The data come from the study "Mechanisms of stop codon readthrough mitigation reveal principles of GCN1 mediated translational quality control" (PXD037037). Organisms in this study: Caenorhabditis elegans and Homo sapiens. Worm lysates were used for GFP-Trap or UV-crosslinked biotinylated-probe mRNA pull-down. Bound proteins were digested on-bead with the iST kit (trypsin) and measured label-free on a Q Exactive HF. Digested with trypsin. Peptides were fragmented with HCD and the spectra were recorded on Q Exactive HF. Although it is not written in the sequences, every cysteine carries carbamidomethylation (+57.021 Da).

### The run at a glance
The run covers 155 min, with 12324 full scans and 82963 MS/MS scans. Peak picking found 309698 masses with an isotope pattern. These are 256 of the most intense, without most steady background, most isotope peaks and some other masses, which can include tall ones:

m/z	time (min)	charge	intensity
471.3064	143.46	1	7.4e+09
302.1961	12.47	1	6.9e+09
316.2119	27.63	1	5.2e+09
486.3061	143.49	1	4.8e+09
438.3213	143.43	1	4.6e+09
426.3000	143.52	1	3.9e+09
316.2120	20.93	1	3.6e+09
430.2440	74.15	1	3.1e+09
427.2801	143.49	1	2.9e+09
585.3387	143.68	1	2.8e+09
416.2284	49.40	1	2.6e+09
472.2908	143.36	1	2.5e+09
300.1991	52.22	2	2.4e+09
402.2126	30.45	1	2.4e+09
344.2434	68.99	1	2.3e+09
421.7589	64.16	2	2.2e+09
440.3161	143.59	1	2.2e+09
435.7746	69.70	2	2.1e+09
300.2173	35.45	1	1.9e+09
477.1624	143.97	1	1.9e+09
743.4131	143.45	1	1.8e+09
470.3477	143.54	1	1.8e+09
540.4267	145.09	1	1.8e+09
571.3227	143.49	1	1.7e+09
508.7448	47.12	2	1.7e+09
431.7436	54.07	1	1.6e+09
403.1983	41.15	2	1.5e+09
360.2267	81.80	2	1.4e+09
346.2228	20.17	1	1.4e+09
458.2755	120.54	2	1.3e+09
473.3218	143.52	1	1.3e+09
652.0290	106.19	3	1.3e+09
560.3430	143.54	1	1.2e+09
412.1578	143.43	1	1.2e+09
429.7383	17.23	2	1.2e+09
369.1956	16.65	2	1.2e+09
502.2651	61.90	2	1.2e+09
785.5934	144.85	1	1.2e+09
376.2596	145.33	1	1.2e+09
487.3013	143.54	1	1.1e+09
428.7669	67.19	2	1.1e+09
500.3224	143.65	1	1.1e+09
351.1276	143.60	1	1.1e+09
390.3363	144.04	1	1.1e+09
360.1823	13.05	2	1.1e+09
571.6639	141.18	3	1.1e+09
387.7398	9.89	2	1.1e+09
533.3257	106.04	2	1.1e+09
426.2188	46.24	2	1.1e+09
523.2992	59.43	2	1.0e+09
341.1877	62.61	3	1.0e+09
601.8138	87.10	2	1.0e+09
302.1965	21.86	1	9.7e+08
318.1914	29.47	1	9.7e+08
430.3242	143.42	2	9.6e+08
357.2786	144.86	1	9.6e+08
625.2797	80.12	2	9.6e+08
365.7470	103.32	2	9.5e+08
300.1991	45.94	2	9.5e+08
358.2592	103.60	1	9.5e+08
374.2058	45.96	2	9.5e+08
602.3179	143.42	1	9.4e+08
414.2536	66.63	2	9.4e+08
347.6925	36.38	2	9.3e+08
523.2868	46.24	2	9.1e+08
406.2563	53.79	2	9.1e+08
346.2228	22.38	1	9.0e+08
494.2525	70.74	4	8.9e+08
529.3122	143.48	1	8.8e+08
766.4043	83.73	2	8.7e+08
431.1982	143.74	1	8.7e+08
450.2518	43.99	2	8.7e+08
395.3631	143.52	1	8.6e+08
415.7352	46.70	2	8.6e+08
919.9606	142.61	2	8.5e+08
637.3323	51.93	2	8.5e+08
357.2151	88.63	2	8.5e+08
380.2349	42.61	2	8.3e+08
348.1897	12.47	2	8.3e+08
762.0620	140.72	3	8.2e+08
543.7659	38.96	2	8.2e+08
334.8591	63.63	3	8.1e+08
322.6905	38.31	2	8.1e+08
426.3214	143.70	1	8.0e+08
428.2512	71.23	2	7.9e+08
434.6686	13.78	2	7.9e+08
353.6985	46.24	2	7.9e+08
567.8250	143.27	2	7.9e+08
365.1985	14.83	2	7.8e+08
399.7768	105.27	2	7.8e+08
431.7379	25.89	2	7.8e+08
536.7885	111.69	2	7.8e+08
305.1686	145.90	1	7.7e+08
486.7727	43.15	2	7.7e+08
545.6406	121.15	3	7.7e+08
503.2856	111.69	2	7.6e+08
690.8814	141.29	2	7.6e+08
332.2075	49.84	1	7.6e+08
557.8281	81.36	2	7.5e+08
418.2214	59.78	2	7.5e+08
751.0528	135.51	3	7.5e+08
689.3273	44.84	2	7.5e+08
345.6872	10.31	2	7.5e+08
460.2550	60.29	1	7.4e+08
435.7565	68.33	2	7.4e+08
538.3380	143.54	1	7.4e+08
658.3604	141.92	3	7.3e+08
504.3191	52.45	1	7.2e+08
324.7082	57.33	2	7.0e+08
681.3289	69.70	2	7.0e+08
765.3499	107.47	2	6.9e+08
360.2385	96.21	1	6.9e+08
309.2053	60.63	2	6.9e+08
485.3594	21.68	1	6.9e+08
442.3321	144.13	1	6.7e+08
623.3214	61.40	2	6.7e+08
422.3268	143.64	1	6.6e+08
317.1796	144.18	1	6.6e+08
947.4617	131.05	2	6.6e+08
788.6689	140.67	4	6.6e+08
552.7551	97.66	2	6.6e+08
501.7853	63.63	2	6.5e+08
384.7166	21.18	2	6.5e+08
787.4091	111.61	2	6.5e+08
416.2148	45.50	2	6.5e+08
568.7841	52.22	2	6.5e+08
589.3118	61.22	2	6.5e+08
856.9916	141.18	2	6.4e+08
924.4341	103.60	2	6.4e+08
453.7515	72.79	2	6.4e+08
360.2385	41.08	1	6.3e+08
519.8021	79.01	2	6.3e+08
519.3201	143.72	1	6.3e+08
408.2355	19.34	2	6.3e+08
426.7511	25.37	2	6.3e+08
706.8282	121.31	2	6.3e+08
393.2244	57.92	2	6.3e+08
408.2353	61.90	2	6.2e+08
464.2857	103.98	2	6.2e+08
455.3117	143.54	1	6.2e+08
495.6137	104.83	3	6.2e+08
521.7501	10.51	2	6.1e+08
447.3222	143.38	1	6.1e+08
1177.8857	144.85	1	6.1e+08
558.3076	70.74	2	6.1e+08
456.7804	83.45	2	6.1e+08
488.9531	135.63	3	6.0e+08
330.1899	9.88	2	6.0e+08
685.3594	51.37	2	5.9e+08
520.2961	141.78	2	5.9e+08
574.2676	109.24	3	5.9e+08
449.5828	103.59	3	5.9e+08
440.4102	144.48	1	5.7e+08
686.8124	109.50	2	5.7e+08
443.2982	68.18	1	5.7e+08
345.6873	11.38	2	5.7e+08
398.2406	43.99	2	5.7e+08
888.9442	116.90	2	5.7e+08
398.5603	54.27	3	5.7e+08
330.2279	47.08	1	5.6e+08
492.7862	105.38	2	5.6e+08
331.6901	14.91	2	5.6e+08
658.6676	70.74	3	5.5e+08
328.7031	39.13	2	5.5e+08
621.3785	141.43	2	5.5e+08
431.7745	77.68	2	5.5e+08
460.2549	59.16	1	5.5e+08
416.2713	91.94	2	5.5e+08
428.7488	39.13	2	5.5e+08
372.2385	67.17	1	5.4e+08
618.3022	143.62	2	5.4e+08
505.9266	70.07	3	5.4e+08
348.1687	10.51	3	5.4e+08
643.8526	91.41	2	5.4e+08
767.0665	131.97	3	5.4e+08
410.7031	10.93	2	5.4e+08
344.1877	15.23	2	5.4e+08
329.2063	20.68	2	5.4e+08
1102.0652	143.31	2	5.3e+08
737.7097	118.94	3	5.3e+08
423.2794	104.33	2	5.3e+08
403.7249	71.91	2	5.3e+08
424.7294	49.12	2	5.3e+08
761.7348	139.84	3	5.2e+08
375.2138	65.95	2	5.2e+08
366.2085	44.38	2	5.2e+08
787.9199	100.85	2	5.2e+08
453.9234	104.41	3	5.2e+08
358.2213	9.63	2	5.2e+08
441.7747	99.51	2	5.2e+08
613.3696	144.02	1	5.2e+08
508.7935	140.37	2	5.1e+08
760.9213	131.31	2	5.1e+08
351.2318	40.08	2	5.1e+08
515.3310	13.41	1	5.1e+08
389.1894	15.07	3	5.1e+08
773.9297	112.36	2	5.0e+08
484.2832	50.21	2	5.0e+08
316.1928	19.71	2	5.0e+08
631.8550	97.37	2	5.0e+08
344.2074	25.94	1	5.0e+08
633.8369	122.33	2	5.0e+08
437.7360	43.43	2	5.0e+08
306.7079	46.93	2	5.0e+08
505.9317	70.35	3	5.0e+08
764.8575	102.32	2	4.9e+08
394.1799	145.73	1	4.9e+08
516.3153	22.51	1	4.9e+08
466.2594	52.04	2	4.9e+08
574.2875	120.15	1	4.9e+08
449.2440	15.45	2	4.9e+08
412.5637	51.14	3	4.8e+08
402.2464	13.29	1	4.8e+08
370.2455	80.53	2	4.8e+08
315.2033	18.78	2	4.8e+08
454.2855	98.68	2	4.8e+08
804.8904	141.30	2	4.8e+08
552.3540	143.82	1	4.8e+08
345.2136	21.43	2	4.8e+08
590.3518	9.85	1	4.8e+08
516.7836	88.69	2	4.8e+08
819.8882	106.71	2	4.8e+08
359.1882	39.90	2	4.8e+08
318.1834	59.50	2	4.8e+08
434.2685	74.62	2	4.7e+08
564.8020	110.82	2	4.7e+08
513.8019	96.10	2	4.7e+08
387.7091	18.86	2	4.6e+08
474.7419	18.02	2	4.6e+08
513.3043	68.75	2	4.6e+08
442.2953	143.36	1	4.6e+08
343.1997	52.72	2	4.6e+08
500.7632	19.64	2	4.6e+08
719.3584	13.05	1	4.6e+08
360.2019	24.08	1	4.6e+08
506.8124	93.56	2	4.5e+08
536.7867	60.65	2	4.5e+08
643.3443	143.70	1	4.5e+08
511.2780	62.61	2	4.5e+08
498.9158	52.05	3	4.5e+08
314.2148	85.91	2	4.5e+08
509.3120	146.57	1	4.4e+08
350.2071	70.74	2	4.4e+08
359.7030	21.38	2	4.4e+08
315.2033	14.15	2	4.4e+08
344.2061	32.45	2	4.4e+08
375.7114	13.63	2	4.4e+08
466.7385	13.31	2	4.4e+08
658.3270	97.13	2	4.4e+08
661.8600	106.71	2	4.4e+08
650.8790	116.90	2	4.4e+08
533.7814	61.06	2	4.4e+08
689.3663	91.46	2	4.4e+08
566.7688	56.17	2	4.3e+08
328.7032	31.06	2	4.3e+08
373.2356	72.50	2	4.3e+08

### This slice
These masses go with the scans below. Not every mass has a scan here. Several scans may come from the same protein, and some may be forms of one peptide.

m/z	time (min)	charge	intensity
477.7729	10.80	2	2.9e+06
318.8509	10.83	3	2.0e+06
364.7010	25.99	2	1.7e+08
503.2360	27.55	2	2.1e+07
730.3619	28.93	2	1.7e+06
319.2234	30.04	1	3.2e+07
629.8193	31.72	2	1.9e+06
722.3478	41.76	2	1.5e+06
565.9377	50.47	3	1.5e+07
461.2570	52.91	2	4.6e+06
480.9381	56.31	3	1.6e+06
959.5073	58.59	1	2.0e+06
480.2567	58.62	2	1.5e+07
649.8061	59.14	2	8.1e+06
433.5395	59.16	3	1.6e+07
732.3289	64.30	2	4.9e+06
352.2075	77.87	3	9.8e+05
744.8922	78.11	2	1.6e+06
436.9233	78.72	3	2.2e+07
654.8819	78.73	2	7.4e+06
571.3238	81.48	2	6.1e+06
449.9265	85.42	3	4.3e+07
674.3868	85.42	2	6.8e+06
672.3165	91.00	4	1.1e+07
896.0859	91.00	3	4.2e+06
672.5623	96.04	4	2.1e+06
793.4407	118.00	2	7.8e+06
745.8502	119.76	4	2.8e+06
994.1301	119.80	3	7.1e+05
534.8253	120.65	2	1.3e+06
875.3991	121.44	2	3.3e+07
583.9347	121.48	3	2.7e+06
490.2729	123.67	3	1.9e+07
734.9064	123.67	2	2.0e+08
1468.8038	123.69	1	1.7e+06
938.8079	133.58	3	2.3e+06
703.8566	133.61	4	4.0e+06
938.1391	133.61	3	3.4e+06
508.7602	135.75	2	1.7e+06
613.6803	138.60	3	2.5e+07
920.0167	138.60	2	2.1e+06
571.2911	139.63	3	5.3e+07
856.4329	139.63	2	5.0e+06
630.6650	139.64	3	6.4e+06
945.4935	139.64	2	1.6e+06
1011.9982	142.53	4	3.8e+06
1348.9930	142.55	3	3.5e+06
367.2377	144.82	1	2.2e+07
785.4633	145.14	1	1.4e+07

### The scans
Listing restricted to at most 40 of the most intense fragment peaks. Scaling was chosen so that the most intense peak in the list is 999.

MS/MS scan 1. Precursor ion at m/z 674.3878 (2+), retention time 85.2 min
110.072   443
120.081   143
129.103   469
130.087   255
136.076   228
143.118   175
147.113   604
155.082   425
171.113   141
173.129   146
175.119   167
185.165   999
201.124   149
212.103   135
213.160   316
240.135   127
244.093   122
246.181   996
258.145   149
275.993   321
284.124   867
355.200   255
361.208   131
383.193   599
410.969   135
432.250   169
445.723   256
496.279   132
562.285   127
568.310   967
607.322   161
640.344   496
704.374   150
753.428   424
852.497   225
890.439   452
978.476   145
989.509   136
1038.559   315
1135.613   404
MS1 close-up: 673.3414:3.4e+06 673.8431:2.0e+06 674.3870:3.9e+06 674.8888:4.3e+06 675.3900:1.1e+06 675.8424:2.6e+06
What each peak is:
147.11  y1 +K
246.18  y2 +V
361.21  y3 +D
432.25  y4 +A
640.34  y6 +AH
753.43  y7 +I
852.50  y8 +V
1038.56  y10 +GE
1135.61  y11 +P
568.31  y11^2
213.16  b2 +VL
496.28  b5 +PGE
129.10  y1-H2O
130.09  y1-NH3
185.17  a2
155.08  int PG
284.12  int PGE
383.19  int PGEV
110.07  imm(H)
Interpretation: VLPGEVIAHADVK
Chance of being right: 0.99

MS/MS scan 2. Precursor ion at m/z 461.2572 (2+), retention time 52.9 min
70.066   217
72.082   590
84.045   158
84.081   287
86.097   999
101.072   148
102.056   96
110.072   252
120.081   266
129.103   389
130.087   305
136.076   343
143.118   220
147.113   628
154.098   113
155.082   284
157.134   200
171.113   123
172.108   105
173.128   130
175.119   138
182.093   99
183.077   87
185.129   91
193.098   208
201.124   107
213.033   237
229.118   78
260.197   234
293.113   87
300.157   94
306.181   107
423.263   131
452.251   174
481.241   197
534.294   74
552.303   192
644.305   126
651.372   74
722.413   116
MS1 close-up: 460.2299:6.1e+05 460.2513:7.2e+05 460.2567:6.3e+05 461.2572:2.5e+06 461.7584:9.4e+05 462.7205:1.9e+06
What each peak is:
147.11  y1 +K
260.20  y2 +L
423.26  y3 +Y
552.30  y4 +E
651.37  y5 +V
722.41  y6 +A
129.10  y1-H2O
130.09  y1-NH3
534.29  y4-H2O
182.09  b2-H2O
183.08  b2-NH3
481.24  b5-H2O
644.31  b6-H2O
101.07  a1
172.11  a2
452.25  prec-H2O^2
143.12  int AV-CO
171.11  int AV
201.12  int VE-CO
229.12  int VE
293.11  int EY
300.16  int AVE
72.08  imm(V)
84.05  imm(E-H2O)
84.08  imm(K-NH3)
86.10  imm(L/I)
102.06  imm(E)
136.08  imm(Y)
Interpretation: QAAVEYLK
Chance of being right: 0.99

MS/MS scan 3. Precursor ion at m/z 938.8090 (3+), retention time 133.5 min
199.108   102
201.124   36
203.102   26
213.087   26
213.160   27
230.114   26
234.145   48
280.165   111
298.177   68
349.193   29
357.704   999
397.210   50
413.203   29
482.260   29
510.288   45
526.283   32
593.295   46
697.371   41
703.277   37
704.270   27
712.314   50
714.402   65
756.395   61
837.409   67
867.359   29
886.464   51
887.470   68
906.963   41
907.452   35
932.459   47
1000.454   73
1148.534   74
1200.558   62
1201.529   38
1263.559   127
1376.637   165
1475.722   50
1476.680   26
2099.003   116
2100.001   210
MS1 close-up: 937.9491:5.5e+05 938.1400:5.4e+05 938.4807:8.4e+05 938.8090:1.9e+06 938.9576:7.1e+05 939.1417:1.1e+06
What each peak is:
714.40  y6
357.70  y6^2
906.96  y16^2
756.40  b6
1000.45  b8 +ED
1200.56  b10 +AE
2099.00  b18
697.37  y6-NH3
349.19  y6-NH3^2
932.46  prec-NH3^3
213.09  int DP
2100.00  b18 M+1
Interpretation: REEIIDEDAEVVELTELDPQASRR picked at isotope +2
Chance of being right: 0.60

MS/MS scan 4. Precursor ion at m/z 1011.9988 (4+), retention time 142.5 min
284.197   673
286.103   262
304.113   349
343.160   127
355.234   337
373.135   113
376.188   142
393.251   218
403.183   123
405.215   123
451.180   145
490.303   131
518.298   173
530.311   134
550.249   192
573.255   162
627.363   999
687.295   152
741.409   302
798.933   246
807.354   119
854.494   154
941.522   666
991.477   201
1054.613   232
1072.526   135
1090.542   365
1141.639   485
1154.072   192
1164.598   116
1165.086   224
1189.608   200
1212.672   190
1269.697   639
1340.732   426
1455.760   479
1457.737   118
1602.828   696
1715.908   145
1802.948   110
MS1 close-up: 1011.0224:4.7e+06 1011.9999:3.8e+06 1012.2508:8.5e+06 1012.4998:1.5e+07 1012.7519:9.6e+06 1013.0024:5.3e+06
What each peak is:
393.25  y3 +FVK
530.31  y4 +H
627.36  y5 +P
741.41  y6 +N
854.49  y7 +L
941.52  y8 +S
1054.61  y9 +I
1141.64  y10 +S
1212.67  y11 +A
1269.70  y12 +G
1340.73  y13 +A
1455.76  y14 +D
1602.83  y15 +F
1715.91  y16 +I
1802.95  y17 +S
1154.07  y22^2
284.20  b3 +GIL
355.23  b4 +A
518.30  b5 +Y
991.48  b9
1090.54  b10 +V
1189.61  b11 +V
1072.53  b10-H2O
490.30  a5
286.10  int STD-H2O
304.11  int STD
343.16  int DQV
373.14  int EDQ
376.19  int IFD
403.18  int VSTD
451.18  int STDF
Interpretation: GILAYTEDQVVSTDFVSDTNSSIFDAGASISLNPHFVK
Chance of being right: 0.99

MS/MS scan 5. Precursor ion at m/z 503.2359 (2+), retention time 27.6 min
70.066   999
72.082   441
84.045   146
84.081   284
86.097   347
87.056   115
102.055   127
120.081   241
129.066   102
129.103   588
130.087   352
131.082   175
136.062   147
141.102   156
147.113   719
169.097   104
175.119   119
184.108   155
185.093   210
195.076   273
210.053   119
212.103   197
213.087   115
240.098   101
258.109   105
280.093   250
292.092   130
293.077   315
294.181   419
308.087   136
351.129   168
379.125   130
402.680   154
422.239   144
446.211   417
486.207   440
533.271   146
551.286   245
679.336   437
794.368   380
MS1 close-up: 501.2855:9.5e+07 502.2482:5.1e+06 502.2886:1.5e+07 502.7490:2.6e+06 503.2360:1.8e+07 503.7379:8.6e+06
What each peak is:
147.11  y1 +K
294.18  y2 +F
422.24  y3 +Q
551.29  y4 +E
679.34  y6 +GA
794.37  y7 +D
446.21  y8^2 +P
212.10  b2 +NP
129.10  y1-H2O
130.09  y1-NH3
533.27  y4-H2O
195.08  b2-NH3
87.06  a1
184.11  a2
129.07  int GA
185.09  int PD-CO
213.09  int PD
240.10  int EQ-H2O
258.11  int EQ
70.07  imm(P)
84.05  imm(E-H2O)
84.08  imm(K-NH3)
102.06  imm(E)
120.08  imm(F)
Interpretation: NPDGAEQFK
Chance of being right: 0.99

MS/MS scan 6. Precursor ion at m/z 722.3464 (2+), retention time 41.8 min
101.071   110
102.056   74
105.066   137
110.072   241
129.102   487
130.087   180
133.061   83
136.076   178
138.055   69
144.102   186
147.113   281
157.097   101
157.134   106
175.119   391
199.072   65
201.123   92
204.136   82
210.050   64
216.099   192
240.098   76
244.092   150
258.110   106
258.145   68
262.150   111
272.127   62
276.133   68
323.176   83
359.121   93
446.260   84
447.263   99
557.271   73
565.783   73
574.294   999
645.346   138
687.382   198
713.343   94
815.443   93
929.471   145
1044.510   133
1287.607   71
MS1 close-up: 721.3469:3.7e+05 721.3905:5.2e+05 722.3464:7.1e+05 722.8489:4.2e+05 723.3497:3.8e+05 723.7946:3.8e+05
What each peak is:
175.12  y1 +R
262.15  y2 +S
574.29  y5 +PNT
687.38  y6 +L
815.44  y7 +Q
929.47  y8 +N
1044.51  y9 +D
1287.61  y11 +DQ
157.10  b2 +GV
272.13  b3 +D
557.27  y5-NH3
129.10  a2
713.34  prec-H2O^2
216.10  int NT
244.09  int DQ
359.12  int DQD
101.07  imm(Q)
Interpretation: GVDQDNQLPNTSR
Chance of being right: 0.99

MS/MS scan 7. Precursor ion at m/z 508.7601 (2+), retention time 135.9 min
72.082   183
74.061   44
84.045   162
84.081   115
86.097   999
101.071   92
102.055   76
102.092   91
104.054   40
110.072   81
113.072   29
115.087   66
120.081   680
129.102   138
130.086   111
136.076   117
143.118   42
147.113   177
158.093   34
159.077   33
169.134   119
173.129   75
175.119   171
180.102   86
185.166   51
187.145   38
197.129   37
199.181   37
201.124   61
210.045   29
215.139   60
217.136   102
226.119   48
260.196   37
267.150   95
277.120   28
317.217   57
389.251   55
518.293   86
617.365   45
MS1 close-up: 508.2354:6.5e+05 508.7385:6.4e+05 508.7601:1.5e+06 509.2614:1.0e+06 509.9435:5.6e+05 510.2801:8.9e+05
What each peak is:
147.11  y1 +K
260.20  y2 +L
317.22  y3 +G
277.12  b2 +IM[Dioxidation]
129.10  y1-H2O
130.09  y1-NH3
84.05  imm(E-H2O)
84.08  imm(K-NH3)
86.10  imm(L/I)
102.06  imm(E)
104.05  imm(M)
120.08  imm(F)
Interpretation: IM[Dioxidation]EFFGLK
Chance of being right: 0.35

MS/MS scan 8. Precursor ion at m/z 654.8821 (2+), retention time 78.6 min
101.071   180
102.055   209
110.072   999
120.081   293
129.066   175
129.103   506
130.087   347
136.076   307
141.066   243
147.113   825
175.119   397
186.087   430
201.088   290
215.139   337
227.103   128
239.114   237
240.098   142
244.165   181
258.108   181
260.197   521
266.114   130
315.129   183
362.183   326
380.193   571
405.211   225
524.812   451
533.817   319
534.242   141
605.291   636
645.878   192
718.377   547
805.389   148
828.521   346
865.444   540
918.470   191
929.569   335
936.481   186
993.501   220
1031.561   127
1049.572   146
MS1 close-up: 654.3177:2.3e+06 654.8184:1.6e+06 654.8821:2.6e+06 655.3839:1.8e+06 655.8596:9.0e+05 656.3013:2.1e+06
What each peak is:
147.11  y1 +K
260.20  y2 +I
828.52  y8
929.57  y9 +T
533.82  y10^2 +H
380.19  b3 +EIH
936.48  b9
1049.57  b10 +I
129.10  y1-H2O
130.09  y1-NH3
524.81  y10-H2O^2
362.18  b3-H2O
805.39  b8-H2O
918.47  b9-H2O
1031.56  b10-H2O
102.06  a1
215.14  a2
645.88  prec-H2O^2
239.11  int HT
110.07  imm(H)
Interpretation: EIHTGPSTLIIK
Chance of being right: 0.99
Probable second peptide in the scan: GGAEQFIAETER, 2+, precursor 654.32. Ions: y1 175.12, b3 186.09, b4 315.13, y3 405.21, y5 605.29, y6 718.38, y7 865.44, y8 993.50

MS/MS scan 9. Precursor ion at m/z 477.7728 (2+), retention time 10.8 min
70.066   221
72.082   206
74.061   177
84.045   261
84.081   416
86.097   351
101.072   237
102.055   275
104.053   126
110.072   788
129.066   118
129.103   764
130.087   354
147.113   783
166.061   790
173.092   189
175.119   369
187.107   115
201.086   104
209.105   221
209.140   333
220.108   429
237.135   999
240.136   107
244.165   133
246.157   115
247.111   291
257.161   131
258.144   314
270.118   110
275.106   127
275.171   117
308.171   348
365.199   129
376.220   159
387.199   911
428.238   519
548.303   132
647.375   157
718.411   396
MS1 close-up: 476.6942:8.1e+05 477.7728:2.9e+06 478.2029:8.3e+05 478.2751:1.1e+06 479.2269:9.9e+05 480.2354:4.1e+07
What each peak is:
147.11  y1 +K
275.17  y2 +Q
376.22  y3 +T
548.30  y5 +TA
647.38  y6 +V
718.41  y7 +A
428.24  y8^2 +H
237.14  b2 +VH
308.17  b3 +A
129.10  y1-H2O
130.09  y1-NH3
257.16  y2-H2O
258.14  y2-NH3
209.14  a2
173.09  int TA
209.11  int HA
72.08  imm(V)
74.06  imm(T)
84.05  imm(Q-NH3)
84.08  imm(K-NH3)
101.07  imm(Q)
110.07  imm(H)
Interpretation: VHAVTATQK
Chance of being right: 0.99

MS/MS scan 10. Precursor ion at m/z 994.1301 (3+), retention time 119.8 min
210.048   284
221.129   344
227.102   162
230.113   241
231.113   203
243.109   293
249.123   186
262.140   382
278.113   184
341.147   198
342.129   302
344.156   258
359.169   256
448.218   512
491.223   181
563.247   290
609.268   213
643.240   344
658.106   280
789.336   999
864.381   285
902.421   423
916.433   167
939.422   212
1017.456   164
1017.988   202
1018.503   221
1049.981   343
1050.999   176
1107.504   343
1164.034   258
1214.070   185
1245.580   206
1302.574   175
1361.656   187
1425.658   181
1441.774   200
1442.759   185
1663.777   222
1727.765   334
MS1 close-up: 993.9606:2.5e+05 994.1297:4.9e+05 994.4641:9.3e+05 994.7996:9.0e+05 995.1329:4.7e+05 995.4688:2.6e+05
What each peak is:
262.14  y2 +DK
448.22  y3 +W
563.25  y4 +D
789.34  y6 +PE
902.42  y7 +I
1017.46  y8 +D
1727.77  y14
864.38  y14^2
1049.98  y18^2
1107.50  y19^2 +D
1164.03  y20^2 +L
1245.58  y21^2 +Y
249.12  b2 +FT
491.22  b4 +QN
939.42  b8
1017.99  y18-CH4SO^2
231.11  b2-H2O
359.17  b3-H2O
221.13  a2
227.10  int PE
230.11  int TQ
243.11  int QN
278.11  int NY
342.13  int PED
344.16  int TQN
643.24  int PEDWD
Interpretation: FTQNYLDGSVKPHLM[Oxidation]SEDIPEDWDK
Chance of being right: 0.99

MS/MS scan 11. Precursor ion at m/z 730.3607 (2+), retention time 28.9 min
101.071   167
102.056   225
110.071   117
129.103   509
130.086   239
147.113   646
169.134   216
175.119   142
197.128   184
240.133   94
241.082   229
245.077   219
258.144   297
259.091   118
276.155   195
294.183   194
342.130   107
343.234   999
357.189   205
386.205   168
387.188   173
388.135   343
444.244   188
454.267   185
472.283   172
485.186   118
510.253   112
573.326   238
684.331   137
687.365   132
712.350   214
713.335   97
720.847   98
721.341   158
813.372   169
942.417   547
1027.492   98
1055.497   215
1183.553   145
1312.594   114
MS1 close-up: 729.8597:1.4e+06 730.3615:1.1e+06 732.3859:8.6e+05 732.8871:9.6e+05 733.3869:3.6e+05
What each peak is:
147.11  y1 +K
276.16  y2 +E
357.19  b3 +RAE
684.33  b6 +PTE
813.37  b7 +E
942.42  b8 +E
1055.50  b9 +I
1183.55  b10 +Q
1312.59  b11 +E
129.10  y1-H2O
130.09  y1-NH3
258.14  y2-H2O
386.21  y3-H2O
387.19  y3-NH3
720.85  prec-H2O^2
721.34  prec-NH3^2
388.14  int EEE
101.07  imm(Q)
102.06  imm(E)
Interpretation: RAEPTEEEIQEK picked at isotope +1
Chance of being right: 0.99

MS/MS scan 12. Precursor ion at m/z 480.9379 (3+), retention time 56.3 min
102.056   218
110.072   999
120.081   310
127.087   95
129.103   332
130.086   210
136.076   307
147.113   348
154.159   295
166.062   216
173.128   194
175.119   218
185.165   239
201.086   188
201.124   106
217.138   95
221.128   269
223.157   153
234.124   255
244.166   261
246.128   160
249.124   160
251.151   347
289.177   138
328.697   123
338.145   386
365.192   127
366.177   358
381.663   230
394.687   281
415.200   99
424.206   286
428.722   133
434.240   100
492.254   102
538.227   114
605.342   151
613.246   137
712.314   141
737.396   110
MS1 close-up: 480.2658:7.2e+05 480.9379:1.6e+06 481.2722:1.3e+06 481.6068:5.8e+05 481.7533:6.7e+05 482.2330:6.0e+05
What each peak is:
147.11  y1 +K
244.17  y2 +P
737.40  y6
492.25  b5
605.34  b6 +L
129.10  y1-H2O
130.09  y1-NH3
127.09  a2
365.19  int NLH
102.06  imm(E)
110.07  imm(H)
Interpretation: GPTHVLVENLHPK
Chance of being right: 0.90

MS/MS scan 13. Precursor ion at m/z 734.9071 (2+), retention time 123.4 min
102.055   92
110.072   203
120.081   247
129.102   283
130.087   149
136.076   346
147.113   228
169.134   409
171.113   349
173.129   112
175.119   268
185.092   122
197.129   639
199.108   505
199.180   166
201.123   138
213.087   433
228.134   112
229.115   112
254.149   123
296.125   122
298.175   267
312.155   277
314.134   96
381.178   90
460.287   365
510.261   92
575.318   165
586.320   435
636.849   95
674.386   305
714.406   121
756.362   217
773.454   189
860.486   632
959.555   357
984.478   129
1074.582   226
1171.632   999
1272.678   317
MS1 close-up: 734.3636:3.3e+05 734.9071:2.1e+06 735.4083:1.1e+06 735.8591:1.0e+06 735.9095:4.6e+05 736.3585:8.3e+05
What each peak is:
175.12  y1 +R
460.29  y4 +LTA
575.32  y5 +D
674.39  y6 +V
773.45  y7 +V
860.49  y8 +S
959.56  y9 +V
1074.58  y10 +D
1171.63  y11 +P
586.32  y11^2
1272.68  y12 +T
636.85  y12^2
197.13  b2 +VP
298.18  b3 +T
510.26  b5 +PD
169.13  a2
171.11  int PT-CO
185.09  int PD-CO
199.11  int PT
213.09  int PD
296.13  int TPD-H2O
312.16  int PDV
314.13  int TPD
Interpretation: VPTPDVSVVDLTAR
Chance of being right: 0.99

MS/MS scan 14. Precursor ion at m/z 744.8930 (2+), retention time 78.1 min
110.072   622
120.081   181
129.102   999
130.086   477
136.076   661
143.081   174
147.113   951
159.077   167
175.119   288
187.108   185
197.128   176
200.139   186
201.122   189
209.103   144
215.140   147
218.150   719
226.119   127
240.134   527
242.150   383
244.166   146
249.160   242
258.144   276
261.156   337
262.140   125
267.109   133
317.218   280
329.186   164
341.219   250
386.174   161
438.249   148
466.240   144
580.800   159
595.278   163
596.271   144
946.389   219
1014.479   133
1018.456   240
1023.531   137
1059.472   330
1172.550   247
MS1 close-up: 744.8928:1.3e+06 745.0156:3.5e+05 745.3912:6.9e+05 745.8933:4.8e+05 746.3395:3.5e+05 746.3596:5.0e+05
What each peak is: no assignments
Interpretation: no confident match

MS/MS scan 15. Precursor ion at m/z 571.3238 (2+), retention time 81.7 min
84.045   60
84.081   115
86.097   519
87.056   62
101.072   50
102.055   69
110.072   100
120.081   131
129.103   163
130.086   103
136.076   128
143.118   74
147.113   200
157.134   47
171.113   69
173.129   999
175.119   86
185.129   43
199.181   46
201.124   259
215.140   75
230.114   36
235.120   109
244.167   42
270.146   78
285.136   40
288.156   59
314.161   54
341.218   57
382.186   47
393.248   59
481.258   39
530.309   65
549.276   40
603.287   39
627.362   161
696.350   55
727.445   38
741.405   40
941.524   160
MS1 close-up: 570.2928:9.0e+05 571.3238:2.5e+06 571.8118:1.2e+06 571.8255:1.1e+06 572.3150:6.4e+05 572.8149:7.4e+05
Compared with scan 4, the neutral mass is about 2903.33 Da lighter. The peaks in common include that scan's y3, y4, y5, y6 and y8.
What each peak is:
147.11  y1 +K
393.25  y3 +FV
530.31  y4 +H
627.36  y5 +P
741.41  y6 +N
941.52  y8 +SL
201.12  b2 +SI
288.16  b3 +S
129.10  y1-H2O
130.09  y1-NH3
270.15  b3-H2O
173.13  a2
235.12  int PH
285.14  int HF
382.19  int PHF
481.26  int PHFV
84.08  imm(K-NH3)
86.10  imm(L/I)
87.06  imm(N)
110.07  imm(H)
120.08  imm(F)
Interpretation: SISLNPHFVK
Chance of being right: 0.99

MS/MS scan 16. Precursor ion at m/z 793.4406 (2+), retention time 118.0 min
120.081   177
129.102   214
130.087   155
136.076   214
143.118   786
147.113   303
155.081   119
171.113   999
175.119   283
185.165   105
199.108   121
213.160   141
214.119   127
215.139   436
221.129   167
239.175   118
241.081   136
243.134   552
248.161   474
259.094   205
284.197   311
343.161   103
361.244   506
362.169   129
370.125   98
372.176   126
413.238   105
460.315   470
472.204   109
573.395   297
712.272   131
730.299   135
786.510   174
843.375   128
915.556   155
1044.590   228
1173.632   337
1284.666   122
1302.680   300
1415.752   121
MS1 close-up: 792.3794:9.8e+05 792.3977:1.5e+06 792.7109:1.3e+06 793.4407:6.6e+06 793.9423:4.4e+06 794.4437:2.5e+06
What each peak is:
147.11  y1 +K
248.16  y2 +T
361.24  y3 +L
460.32  y4 +V
573.40  y5 +I
786.51  y7 +NV
915.56  y8 +E
1044.59  y9 +E
1173.63  y10 +E
1302.68  y11 +E
1415.75  y12 +I
171.11  b2 +AV
284.20  b3 +I
413.24  b4 +E
129.10  y1-H2O
130.09  y1-NH3
1284.67  y11-H2O
143.12  a2
185.17  int VI-CO
213.16  int VI
214.12  int NV
215.14  int LT
241.08  int EE-H2O
243.13  int IE
259.09  int EE
343.16  int ENV
372.18  int IEE
472.20  int EENV
Interpretation: AVIEEEENVIVLTK
Chance of being right: 0.99

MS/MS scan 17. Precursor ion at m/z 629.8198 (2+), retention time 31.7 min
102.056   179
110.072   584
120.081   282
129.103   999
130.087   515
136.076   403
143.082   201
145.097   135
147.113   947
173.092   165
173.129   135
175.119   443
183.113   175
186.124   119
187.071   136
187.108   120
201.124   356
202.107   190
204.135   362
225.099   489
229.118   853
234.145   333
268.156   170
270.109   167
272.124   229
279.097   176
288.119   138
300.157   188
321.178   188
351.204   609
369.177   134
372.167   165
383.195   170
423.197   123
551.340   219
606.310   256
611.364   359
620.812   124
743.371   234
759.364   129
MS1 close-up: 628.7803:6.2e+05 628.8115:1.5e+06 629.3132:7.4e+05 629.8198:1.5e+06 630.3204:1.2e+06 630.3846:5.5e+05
What each peak is:
147.11  y1 +K
234.15  y2 +S
321.18  y3 +S
606.31  y6 +GEV
759.36  y7 +H[Oxidation]
229.12  b2 +LD
300.16  b3 +A
129.10  y1-H2O
130.09  y1-NH3
383.20  b4-H2O
201.12  a2
620.81  prec-H2O^2
270.11  int DAT-H2O
288.12  int DAT
102.06  imm(E)
110.07  imm(H)
Interpretation: LDATVH[Oxidation]GEVSSK
Chance of being right: 0.75

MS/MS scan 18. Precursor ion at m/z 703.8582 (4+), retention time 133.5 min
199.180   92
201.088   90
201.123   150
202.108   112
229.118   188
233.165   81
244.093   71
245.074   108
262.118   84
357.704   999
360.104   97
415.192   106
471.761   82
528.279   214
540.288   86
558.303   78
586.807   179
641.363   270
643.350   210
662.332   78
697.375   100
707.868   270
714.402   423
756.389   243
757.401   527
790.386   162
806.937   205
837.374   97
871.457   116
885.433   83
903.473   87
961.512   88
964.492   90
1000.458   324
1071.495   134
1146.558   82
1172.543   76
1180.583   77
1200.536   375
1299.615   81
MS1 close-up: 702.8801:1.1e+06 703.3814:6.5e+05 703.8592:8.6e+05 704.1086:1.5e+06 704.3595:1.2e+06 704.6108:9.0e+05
What each peak is:
714.40  y6
357.70  y6^2
471.76  y8^2 +LD
586.81  y10^2 +TE
643.35  y11^2 +L
707.87  y12^2 +E
757.40  y13^2 +V
806.94  y14^2 +V
871.46  y15^2 +E
964.49  y17^2 +DA
415.19  b3 +REE
528.28  b4 +I
641.36  b5 +I
756.39  b6 +D
885.43  b7 +E
1000.46  b8 +D
1071.50  b9 +A
1200.54  b10 +E
1299.62  b11 +V
697.38  y6-NH3
1172.54  a10
201.09  int AE
201.12  int ID-CO
229.12  int ID
360.10  int DED
540.29  int PQASR
Interpretation: REEIIDEDAEVVELTELDPQASRR
Chance of being right: 0.99

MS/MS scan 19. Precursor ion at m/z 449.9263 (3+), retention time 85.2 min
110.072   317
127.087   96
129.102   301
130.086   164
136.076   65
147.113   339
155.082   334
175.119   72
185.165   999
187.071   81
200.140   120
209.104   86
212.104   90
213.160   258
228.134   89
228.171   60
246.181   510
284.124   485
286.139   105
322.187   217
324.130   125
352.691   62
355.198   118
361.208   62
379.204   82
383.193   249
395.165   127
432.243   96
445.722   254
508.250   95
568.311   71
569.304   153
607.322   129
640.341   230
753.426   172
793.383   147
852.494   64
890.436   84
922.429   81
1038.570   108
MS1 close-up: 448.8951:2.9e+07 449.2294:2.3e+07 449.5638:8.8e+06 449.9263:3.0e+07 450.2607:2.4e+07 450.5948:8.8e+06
Same neutral mass as scan 1, in a different charge state and at about the same time. Shared peaks include that scan's y1, y2, y3, y4, y6, y7, y8 and y11^2.
What each peak is:
147.11  y1 +K
246.18  y2 +V
361.21  y3 +D
432.24  y4 +A
569.30  y5 +H
640.34  y6 +A
753.43  y7 +I
852.49  y8 +V
568.31  y11^2 +PGE
213.16  b2 +VL
129.10  y1-H2O
130.09  y1-NH3
228.17  y2-H2O
185.17  a2
127.09  int PG-CO
155.08  int PG
187.07  int GE
209.10  int AH
284.12  int PGE
286.14  int GEV
322.19  int IAH
324.13  int HAD
383.19  int PGEV
395.17  int AHAD
110.07  imm(H)
Interpretation: VLPGEVIAHADVK
Chance of being right: 0.99

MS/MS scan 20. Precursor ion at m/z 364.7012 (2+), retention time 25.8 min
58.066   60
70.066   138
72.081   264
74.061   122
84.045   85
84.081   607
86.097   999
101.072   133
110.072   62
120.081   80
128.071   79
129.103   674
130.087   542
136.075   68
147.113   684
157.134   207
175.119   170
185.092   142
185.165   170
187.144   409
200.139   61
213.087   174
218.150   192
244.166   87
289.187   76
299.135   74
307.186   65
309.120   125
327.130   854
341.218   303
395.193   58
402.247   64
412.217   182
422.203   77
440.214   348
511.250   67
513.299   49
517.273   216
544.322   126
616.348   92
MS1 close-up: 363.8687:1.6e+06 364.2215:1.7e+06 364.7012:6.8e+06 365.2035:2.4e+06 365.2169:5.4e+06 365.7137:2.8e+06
What each peak is:
147.11  y1 +K
218.15  y2 +A
289.19  y3 +A
440.21  b4
511.25  b5 +A
129.10  y1-H2O
130.09  y1-NH3
422.20  b4-H2O
200.14  a2
412.22  a4
327.13  int NPD
70.07  imm(P)
84.08  imm(K-NH3)
86.10  imm(L/I)
Interpretation: INPDAAK
Chance of being right: 0.25

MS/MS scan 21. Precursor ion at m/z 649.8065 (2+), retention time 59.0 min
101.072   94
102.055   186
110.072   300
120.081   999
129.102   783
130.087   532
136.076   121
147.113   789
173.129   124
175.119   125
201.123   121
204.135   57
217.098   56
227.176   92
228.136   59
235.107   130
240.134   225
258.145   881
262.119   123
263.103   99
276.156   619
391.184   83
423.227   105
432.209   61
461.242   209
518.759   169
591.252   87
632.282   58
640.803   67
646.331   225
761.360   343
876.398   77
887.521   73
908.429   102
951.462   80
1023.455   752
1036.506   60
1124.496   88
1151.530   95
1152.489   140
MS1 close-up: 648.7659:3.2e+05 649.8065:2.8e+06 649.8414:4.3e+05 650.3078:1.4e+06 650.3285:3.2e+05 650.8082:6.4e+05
What each peak is:
147.11  y1 +K
276.16  y2 +E
391.18  y3 +D
461.24  y8^2
1036.51  y9 +D
518.76  y9^2
1151.53  y10 +D
263.10  b2 +FD
591.25  b5 +DGR
761.36  b7 +VA
908.43  b8 +F
1023.46  b9 +D
1152.49  b10 +E
129.10  y1-H2O
130.09  y1-NH3
258.15  y2-H2O
235.11  a2
1124.50  a10
640.80  prec-H2O^2
102.06  imm(E)
120.08  imm(F)
Interpretation: FDDGRVAFDEK
Chance of being right: 0.99

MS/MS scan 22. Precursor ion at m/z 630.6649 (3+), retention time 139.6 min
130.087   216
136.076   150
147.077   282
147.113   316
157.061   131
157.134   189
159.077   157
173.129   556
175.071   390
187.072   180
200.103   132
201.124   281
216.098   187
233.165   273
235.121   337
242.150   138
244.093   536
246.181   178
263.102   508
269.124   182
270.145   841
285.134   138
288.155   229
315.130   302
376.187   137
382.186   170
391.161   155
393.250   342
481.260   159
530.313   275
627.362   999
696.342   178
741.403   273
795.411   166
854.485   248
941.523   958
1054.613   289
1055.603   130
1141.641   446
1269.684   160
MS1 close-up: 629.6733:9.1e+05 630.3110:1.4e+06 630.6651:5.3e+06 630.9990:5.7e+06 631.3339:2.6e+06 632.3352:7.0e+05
Against scan 15, the neutral mass is about 748.34 Da heavier. The peaks in common include that scan's y1, y3, y4, y5, y6 and y8.
What each peak is:
147.11  y1 +K
246.18  y2 +V
393.25  y3 +F
530.31  y4 +H
627.36  y5 +P
741.40  y6 +N
854.49  y7 +L
941.52  y8 +S
1054.61  y9 +I
1141.64  y10 +S
1269.68  y12 +GA
175.07  b2 +SS
288.16  b3 +I
130.09  y1-NH3
157.06  b2-H2O
270.15  b3-H2O
147.08  a2
159.08  int AS
173.13  int SI-CO
187.07  int DA
200.10  int AGA
201.12  int SI
216.10  int GAS
235.12  int PH
244.09  int DAG
263.10  int FD
285.13  int HF
315.13  int DAGA
376.19  int IFD
382.19  int PHF
391.16  int FDAG
Interpretation: SSIFDAGASISLNPHFVK
Chance of being right: 0.99

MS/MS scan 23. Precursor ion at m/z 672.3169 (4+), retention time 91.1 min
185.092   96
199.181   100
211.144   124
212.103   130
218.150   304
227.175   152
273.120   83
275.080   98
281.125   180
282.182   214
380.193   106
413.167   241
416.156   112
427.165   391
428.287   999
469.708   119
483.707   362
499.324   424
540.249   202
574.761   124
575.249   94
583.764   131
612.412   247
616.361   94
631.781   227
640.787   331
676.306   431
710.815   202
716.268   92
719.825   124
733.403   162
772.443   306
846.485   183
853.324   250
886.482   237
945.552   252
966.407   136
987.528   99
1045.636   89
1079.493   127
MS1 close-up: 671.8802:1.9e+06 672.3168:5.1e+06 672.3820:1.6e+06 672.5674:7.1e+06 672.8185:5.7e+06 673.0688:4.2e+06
What each peak is:
218.15  y2 +AK
428.29  y4 +PL
499.32  y5 +A
612.41  y6 +L
772.44  y7 +C
886.48  y8 +N
987.53  y9 +T
416.16  b3 +YDH
716.27  b6 +AND
853.32  b7 +H
427.17  b7^2
966.41  b8 +I
483.71  b8^2
1079.49  b9 +I
540.25  b9^2
583.76  b10^2 +S
640.79  b11^2 +N
676.31  b12^2 +A
719.83  b13^2 +S
574.76  b10-H2O^2
575.25  b10-NH3^2
631.78  b11-H2O^2
710.82  b13-H2O^2
199.18  int II-CO
211.14  int PL
227.18  int II
273.12  int SNA
275.08  int NC
282.18  int LAP
Interpretation: YDHANDHIISNASCTTNCLAPLAK
Chance of being right: 0.99

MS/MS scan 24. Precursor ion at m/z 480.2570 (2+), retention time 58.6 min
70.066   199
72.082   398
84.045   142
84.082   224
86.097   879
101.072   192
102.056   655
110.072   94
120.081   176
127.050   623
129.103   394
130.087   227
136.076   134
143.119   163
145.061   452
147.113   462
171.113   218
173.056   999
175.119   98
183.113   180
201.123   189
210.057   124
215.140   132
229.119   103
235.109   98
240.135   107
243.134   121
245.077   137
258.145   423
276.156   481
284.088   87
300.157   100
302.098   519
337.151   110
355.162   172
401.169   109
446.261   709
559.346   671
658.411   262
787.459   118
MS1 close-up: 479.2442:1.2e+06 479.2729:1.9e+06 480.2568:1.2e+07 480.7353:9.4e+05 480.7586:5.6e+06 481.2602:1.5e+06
What each peak is:
147.11  y1 +K
276.16  y2 +E
446.26  y4 +GI
559.35  y5 +I
658.41  y6 +V
787.46  y7 +E
173.06  b2 +GD
302.10  b3 +E
401.17  b4 +V
129.10  y1-H2O
130.09  y1-NH3
258.15  y2-H2O
284.09  b3-H2O
145.06  a2
143.12  int IG-CO
171.11  int IG
201.12  int EV-CO
215.14  int IE-CO
229.12  int EV
243.13  int IE
245.08  int DE
300.16  int GIE
72.08  imm(V)
84.05  imm(E-H2O)
84.08  imm(K-NH3)
86.10  imm(L/I)
102.06  imm(E)
Interpretation: GDEVIGIEK
Chance of being right: 0.99

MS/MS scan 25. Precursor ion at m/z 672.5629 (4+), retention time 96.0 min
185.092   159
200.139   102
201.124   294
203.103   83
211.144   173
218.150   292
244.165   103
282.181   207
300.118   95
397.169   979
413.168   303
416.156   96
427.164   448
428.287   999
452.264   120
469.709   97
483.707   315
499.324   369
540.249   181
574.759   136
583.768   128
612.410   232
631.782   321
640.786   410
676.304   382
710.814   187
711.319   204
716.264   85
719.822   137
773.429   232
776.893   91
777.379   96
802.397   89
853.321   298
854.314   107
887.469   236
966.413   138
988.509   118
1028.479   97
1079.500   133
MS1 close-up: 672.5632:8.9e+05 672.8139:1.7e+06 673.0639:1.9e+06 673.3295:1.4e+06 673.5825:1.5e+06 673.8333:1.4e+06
Against scan 23, this peptide measures about 0.98 Da heavier. Shared peaks include scan 23's b10^2, b11^2, b12^2, b13^2, y2, y4, y5 and y6. Shifted by that mass: scan 23's y8 to 887.47, y9 to 988.51.
What each peak is:
218.15  y2 +AK
428.29  y4 +PL
499.32  y5 +A
612.41  y6 +L
887.47  y8 +N[Deamidated]C
988.51  y9 +T
416.16  b3 +YDH
716.26  b6 +AND
853.32  b7 +H
427.16  b7^2
966.41  b8 +I
483.71  b8^2
1079.50  b9 +I
540.25  b9^2
583.77  b10^2 +S
640.79  b11^2 +N
676.30  b12^2 +A
719.82  b13^2 +S
200.14  y2-H2O
201.12  y2-NH3
574.76  b10-H2O^2
631.78  b11-H2O^2
710.81  b13-H2O^2
185.09  int TT-H2O
203.10  int TT
211.14  int PL
282.18  int LAP
711.32  b13-H2O^2 M+1
Interpretation: YDHANDHIISNASCTTN[Deamidated]CLAPLAK
Chance of being right: 0.98

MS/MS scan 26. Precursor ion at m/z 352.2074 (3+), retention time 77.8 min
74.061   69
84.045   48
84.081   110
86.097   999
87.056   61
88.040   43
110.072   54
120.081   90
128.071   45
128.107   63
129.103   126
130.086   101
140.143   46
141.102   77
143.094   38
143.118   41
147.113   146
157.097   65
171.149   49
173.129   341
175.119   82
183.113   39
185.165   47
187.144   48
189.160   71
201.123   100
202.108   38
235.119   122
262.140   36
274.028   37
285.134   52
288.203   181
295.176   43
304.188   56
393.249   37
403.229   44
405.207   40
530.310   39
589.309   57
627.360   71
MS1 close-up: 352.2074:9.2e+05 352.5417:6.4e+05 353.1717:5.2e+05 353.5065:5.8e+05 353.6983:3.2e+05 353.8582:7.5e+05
Against scan 15, this peptide measures about 87.03 Da lighter. Recurring here: scan 15's y1, y3, y4 and y5. Moved by the same mass: scan 15's b3 to 201.12 (b2 here).
What each peak is:
147.11  y1 +K
74.06  y1^2
393.25  y3 +FV
530.31  y4 +H
627.36  y5 +P
201.12  b2 +IS
129.10  y1-H2O
130.09  y1-NH3
183.11  b2-H2O
173.13  a2
235.12  int PH
285.13  int HF
84.08  imm(K-NH3)
86.10  imm(L/I)
87.06  imm(N)
110.07  imm(H)
120.08  imm(F)
Interpretation: ISLNPHFVK
Chance of being right: 0.99

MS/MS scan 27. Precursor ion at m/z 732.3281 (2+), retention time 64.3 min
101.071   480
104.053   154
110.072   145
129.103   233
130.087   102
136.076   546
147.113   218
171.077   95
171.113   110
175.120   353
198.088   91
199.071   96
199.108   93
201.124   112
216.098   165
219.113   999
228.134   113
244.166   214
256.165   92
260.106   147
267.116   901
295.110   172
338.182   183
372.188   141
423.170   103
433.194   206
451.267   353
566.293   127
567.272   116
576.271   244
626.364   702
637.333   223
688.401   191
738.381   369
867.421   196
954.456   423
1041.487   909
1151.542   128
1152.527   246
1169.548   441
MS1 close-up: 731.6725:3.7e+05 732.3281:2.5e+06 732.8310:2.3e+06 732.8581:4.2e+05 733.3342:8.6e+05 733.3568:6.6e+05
What each peak is:
175.12  y1 +R
338.18  y2 +Y
451.27  y3 +I
566.29  y4 +D
637.33  y5 +A
738.38  y6 +T
867.42  y7 +E
954.46  y8 +S
1041.49  y9 +S
1169.55  y10 +Q
295.11  b2 +YM
423.17  b3 +Q
1151.54  y10-H2O
1152.53  y10-NH3
576.27  y10-H2O^2
267.12  a2
198.09  int QS-H2O
216.10  int QS
260.11  int MQ
101.07  imm(Q)
104.05  imm(M)
136.08  imm(Y)
Interpretation: YMQSSETADIYR
Chance of being right: 0.99

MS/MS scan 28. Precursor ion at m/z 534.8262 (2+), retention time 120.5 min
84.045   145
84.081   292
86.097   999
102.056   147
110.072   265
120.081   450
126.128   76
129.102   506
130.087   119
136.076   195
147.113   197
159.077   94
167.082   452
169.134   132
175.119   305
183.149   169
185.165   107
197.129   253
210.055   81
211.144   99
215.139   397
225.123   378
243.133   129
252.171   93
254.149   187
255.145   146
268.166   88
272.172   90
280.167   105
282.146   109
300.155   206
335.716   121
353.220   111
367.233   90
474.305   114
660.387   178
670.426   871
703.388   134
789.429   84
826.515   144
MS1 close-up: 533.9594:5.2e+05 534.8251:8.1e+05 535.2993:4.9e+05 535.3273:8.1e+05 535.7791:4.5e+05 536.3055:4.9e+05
What each peak is:
175.12  y1 +R
474.31  y4 +LSV
670.43  y6 +PV
335.72  y6^2
826.52  y8 +GV
243.13  b2 +EL
300.16  b3 +G
225.12  b2-H2O
282.15  b3-H2O
102.06  a1
215.14  a2
169.13  int VP-CO
197.13  int VP
254.15  int GVP
353.22  int GVPV
367.23  int LGVP
84.05  imm(E-H2O)
86.10  imm(L/I)
Interpretation: ELGVPVLSVR
Chance of being right: 0.80

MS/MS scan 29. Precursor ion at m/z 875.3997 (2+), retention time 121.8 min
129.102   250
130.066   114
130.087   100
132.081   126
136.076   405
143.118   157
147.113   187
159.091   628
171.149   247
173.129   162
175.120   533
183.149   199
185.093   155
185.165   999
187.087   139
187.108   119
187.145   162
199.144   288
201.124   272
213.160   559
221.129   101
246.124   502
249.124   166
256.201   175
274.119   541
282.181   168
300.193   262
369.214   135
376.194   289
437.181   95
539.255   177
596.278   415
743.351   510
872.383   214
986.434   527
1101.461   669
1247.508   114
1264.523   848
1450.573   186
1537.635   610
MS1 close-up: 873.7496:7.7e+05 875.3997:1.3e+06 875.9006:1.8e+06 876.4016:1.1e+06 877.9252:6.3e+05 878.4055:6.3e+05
What each peak is:
175.12  y1 +R
376.19  y3 +SN
539.26  y4 +Y
596.28  y5 +G
743.35  y6 +F
872.38  y7 +E
986.43  y8 +N
1101.46  y9 +D
1264.52  y10 +Y
1537.64  y12 +SW
213.16  b2 +LV
300.19  b3 +S
1247.51  y10-NH3
282.18  b3-H2O
185.17  a2
187.11  int VS
246.12  int SW-CO
274.12  int SW
437.18  int SWY
136.08  imm(Y)
159.09  imm(W)
Interpretation: LVSWYDNEFGYSNR
Chance of being right: 0.99

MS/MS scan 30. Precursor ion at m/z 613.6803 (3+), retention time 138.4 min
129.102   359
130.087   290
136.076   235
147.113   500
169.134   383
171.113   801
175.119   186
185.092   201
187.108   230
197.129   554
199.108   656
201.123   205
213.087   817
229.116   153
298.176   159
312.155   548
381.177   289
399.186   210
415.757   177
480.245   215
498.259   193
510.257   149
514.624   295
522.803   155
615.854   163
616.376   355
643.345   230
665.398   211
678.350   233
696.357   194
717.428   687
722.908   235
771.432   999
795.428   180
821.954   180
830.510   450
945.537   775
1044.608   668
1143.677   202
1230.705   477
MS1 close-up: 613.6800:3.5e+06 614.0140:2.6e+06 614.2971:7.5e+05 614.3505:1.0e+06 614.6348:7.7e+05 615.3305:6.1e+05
Compared with scan 13, this peptide measures about 370.22 Da heavier. The peaks in common include that scan's b2, b3 and b5. Shifted by that mass: scan 13's y4 to 830.51 (y7 here), y5 to 945.54 (y8 here), y6 to 1044.61 (y9 here), y7 to 1143.68 (y10 here), y8 to 1230.71 (y11 here).
What each peak is:
147.11  y1 +K
616.38  y5
717.43  y6 +T
830.51  y7 +L
415.76  y7^2
945.54  y8 +D
1044.61  y9 +V
522.80  y9^2
1143.68  y10 +V
1230.71  y11 +S
615.85  y11^2
665.40  y12^2 +V
722.91  y13^2 +D
771.43  y14^2 +P
514.62  y14^3
821.95  y15^2 +T
197.13  b2 +VP
298.18  b3 +T
510.26  b5 +PD
696.36  b7 +VS
795.43  b8 +V
129.10  y1-H2O
130.09  y1-NH3
678.35  b7-H2O
169.13  a2
171.11  int PT-CO
185.09  int PD-CO
187.11  int VS
199.11  int PT
201.12  int DL-CO
213.09  int PD
229.12  int DL
312.16  int PDV
399.19  int PDVS
498.26  int PDVSV
Interpretation: VPTPDVSVVDLTARLEK
Chance of being right: 0.98

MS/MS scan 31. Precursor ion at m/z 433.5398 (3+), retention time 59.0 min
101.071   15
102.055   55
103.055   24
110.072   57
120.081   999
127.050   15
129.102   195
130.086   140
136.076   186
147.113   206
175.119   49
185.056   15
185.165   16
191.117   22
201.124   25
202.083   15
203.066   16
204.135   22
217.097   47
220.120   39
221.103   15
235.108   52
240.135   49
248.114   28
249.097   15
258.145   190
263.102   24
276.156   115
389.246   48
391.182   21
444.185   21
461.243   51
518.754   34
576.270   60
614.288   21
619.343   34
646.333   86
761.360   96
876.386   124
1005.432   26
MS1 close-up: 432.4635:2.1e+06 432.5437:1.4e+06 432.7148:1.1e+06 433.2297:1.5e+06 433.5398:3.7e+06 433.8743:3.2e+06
Same neutral mass as scan 21, at another charge and at about the same time. Recurring here: that scan's b2, b7, y1, y2, y3, y8^2 and y9^2.
What each peak is:
147.11  y1 +K
276.16  y2 +E
391.18  y3 +D
461.24  y8^2
518.75  y9^2 +D
576.27  y10^2 +D
263.10  b2 +FD
761.36  b7
129.10  y1-H2O
130.09  y1-NH3
258.15  y2-H2O
235.11  a2
444.19  int DDGR
102.06  imm(E)
120.08  imm(F)
Interpretation: FDDGRVAFDEK
Chance of being right: 0.99

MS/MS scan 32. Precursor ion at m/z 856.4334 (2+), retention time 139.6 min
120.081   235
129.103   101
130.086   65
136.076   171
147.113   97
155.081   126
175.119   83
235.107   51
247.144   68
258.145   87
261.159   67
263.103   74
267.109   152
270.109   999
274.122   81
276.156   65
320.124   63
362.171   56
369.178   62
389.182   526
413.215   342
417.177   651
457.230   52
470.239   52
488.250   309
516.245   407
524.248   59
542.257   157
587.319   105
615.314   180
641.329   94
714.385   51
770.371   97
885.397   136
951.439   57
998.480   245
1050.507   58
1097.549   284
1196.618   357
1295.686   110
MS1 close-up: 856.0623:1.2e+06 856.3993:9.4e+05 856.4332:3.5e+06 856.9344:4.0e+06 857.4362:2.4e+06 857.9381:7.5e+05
What each peak is:
147.11  y1 +K
276.16  y2 +E
413.22  y3 +H
542.26  y4 +E
641.33  y5 +V
770.37  y6 +E
885.40  y7 +D
998.48  y8 +L
1097.55  y9 +V
1196.62  y10 +V
1295.69  y11 +V
155.08  b2 +PG
270.11  b3 +D
417.18  b4 +F
516.25  b5 +V
615.31  b6 +V
714.39  b7 +V
129.10  y1-H2O
130.09  y1-NH3
258.15  y2-H2O
524.25  y4-H2O
389.18  a4
488.25  a5
587.32  a6
235.11  int DF-CO
247.14  int FV
263.10  int DF
267.11  int EH
320.12  int GDF
362.17  int DFV
457.23  int VLDE
120.08  imm(F)
Interpretation: PGDFVVVLDEVEHEK
Chance of being right: 0.99

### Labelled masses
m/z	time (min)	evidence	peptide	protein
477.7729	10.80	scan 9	VHAVTATQK	gpd-2 (or a close relative)
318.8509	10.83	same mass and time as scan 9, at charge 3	VHAVTATQK	gpd-2 (or a close relative)
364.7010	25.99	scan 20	INPDAAK (only a guess)	dnj-12, if the peptide is right
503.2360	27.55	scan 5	NPDGAEQFK	dnj-12
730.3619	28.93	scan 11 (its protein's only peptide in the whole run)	RAEPTEEEIQEK picked at isotope +1	riok-1 (rests on one peptide)
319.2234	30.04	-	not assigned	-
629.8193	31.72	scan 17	LDATVH[Oxidation]GEVSSK (uncertain)	pdi-2, if the peptide is right
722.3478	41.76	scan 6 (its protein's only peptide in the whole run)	GVDQDNQLPNTSR	Transmembrane protein (H8ESD3) (rests on one peptide)
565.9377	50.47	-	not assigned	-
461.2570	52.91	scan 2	QAAVEYLK	egal-1
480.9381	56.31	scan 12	GPTHVLVENLHPK	rbm-39
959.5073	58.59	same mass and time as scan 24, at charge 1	GDEVIGIEK	dnj-12
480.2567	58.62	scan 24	GDEVIGIEK	dnj-12
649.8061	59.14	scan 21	FDDGRVAFDEK	pdi-2
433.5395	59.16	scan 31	FDDGRVAFDEK	pdi-2
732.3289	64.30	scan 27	YMQSSETADIYR	rpn-3
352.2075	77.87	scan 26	ISLNPHFVK	gpd-2 (or a close relative)
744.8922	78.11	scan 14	not assigned	-
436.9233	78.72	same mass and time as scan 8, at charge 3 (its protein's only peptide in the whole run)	EIHTGPSTLIIK	C02B10.4 (rests on one peptide)
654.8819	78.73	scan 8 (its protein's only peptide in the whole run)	EIHTGPSTLIIK	C02B10.4 (rests on one peptide)
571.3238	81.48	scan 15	SISLNPHFVK	gpd-2 (or a close relative)
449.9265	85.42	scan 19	VLPGEVIAHADVK	dnj-12
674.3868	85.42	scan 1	VLPGEVIAHADVK	dnj-12
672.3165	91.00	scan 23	YDHANDHIISNASCTTNCLAPLAK	gpd-2 (or a close relative)
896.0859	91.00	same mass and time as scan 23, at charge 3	YDHANDHIISNASCTTNCLAPLAK	gpd-2 (or a close relative)
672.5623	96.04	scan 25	YDHANDHIISNASCTTN[Deamidated]CLAPLAK	gpd-2 (or a close relative)
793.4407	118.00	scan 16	AVIEEEENVIVLTK	pdi-2
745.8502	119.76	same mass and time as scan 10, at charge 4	FTQNYLDGSVKPHLM[Oxidation]SEDIPEDWDK	pdi-2
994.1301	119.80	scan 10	FTQNYLDGSVKPHLM[Oxidation]SEDIPEDWDK	pdi-2
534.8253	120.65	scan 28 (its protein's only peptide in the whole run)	ELGVPVLSVR (uncertain)	riok-1, if the peptide is right (rests on one peptide)
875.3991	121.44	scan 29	LVSWYDNEFGYSNR	gpd-2 (or a close relative)
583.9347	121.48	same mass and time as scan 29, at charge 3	LVSWYDNEFGYSNR	gpd-2 (or a close relative)
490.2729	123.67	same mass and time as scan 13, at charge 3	VPTPDVSVVDLTAR	gpd-2 (or a close relative)
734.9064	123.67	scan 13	VPTPDVSVVDLTAR	gpd-2 (or a close relative)
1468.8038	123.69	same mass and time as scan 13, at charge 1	VPTPDVSVVDLTAR	gpd-2 (or a close relative)
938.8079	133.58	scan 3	REEIIDEDAEVVELTELDPQASRR picked at isotope +2 (uncertain)	dnj-12, if the peptide is right
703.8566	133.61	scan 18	REEIIDEDAEVVELTELDPQASRR	dnj-12
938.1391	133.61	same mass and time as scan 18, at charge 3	REEIIDEDAEVVELTELDPQASRR	dnj-12
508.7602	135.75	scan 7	IM[Dioxidation]EFFGLK (only a guess)	pdi-2, if the peptide is right
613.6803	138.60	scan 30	VPTPDVSVVDLTARLEK	gpd-2 (or a close relative)
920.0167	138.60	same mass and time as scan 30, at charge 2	VPTPDVSVVDLTARLEK	gpd-2 (or a close relative)
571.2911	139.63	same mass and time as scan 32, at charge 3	PGDFVVVLDEVEHEK	dnj-12
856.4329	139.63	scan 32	PGDFVVVLDEVEHEK	dnj-12
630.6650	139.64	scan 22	SSIFDAGASISLNPHFVK	gpd-2 (or a close relative)
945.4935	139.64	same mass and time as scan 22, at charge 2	SSIFDAGASISLNPHFVK	gpd-2 (or a close relative)
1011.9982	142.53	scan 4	GILAYTEDQVVSTDFVSDTNSSIFDAGASISLNPHFVK	gpd-2 (or a close relative)
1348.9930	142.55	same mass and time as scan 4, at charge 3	GILAYTEDQVVSTDFVSDTNSSIFDAGASISLNPHFVK	gpd-2 (or a close relative)
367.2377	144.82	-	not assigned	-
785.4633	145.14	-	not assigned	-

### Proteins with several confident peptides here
- Scans 1, 5, 18, 19, 24 and 32: 5 peptides of DNaJ domain (Prokaryotic heat shock protein) (dnj-12, O45502). These scans cover residues 38-46, 229-252, 291-303 and 350-373 of its 402 residues. Scans 3 and 20 may belong here too.
- Scans 4, 9, 13, 15, 22, 23, 25, 26, 29 and 30: 9 peptides of Glyceraldehyde-3-phosphate dehydrogenase 2 (gpd-2, P17329). These scans cover residues 145-168, 184-192, 241-257 and 278-329 of its 341 residues. Each could also come from a close relative.
- Scans 10, 16, 21 and 31: 3 peptides of Protein disulfide-isomerase 2 (pdi-2, Q17770). These scans cover residues 17-30, 205-215 and 338-362 of its 493 residues. Scans 7 and 17 may belong here too.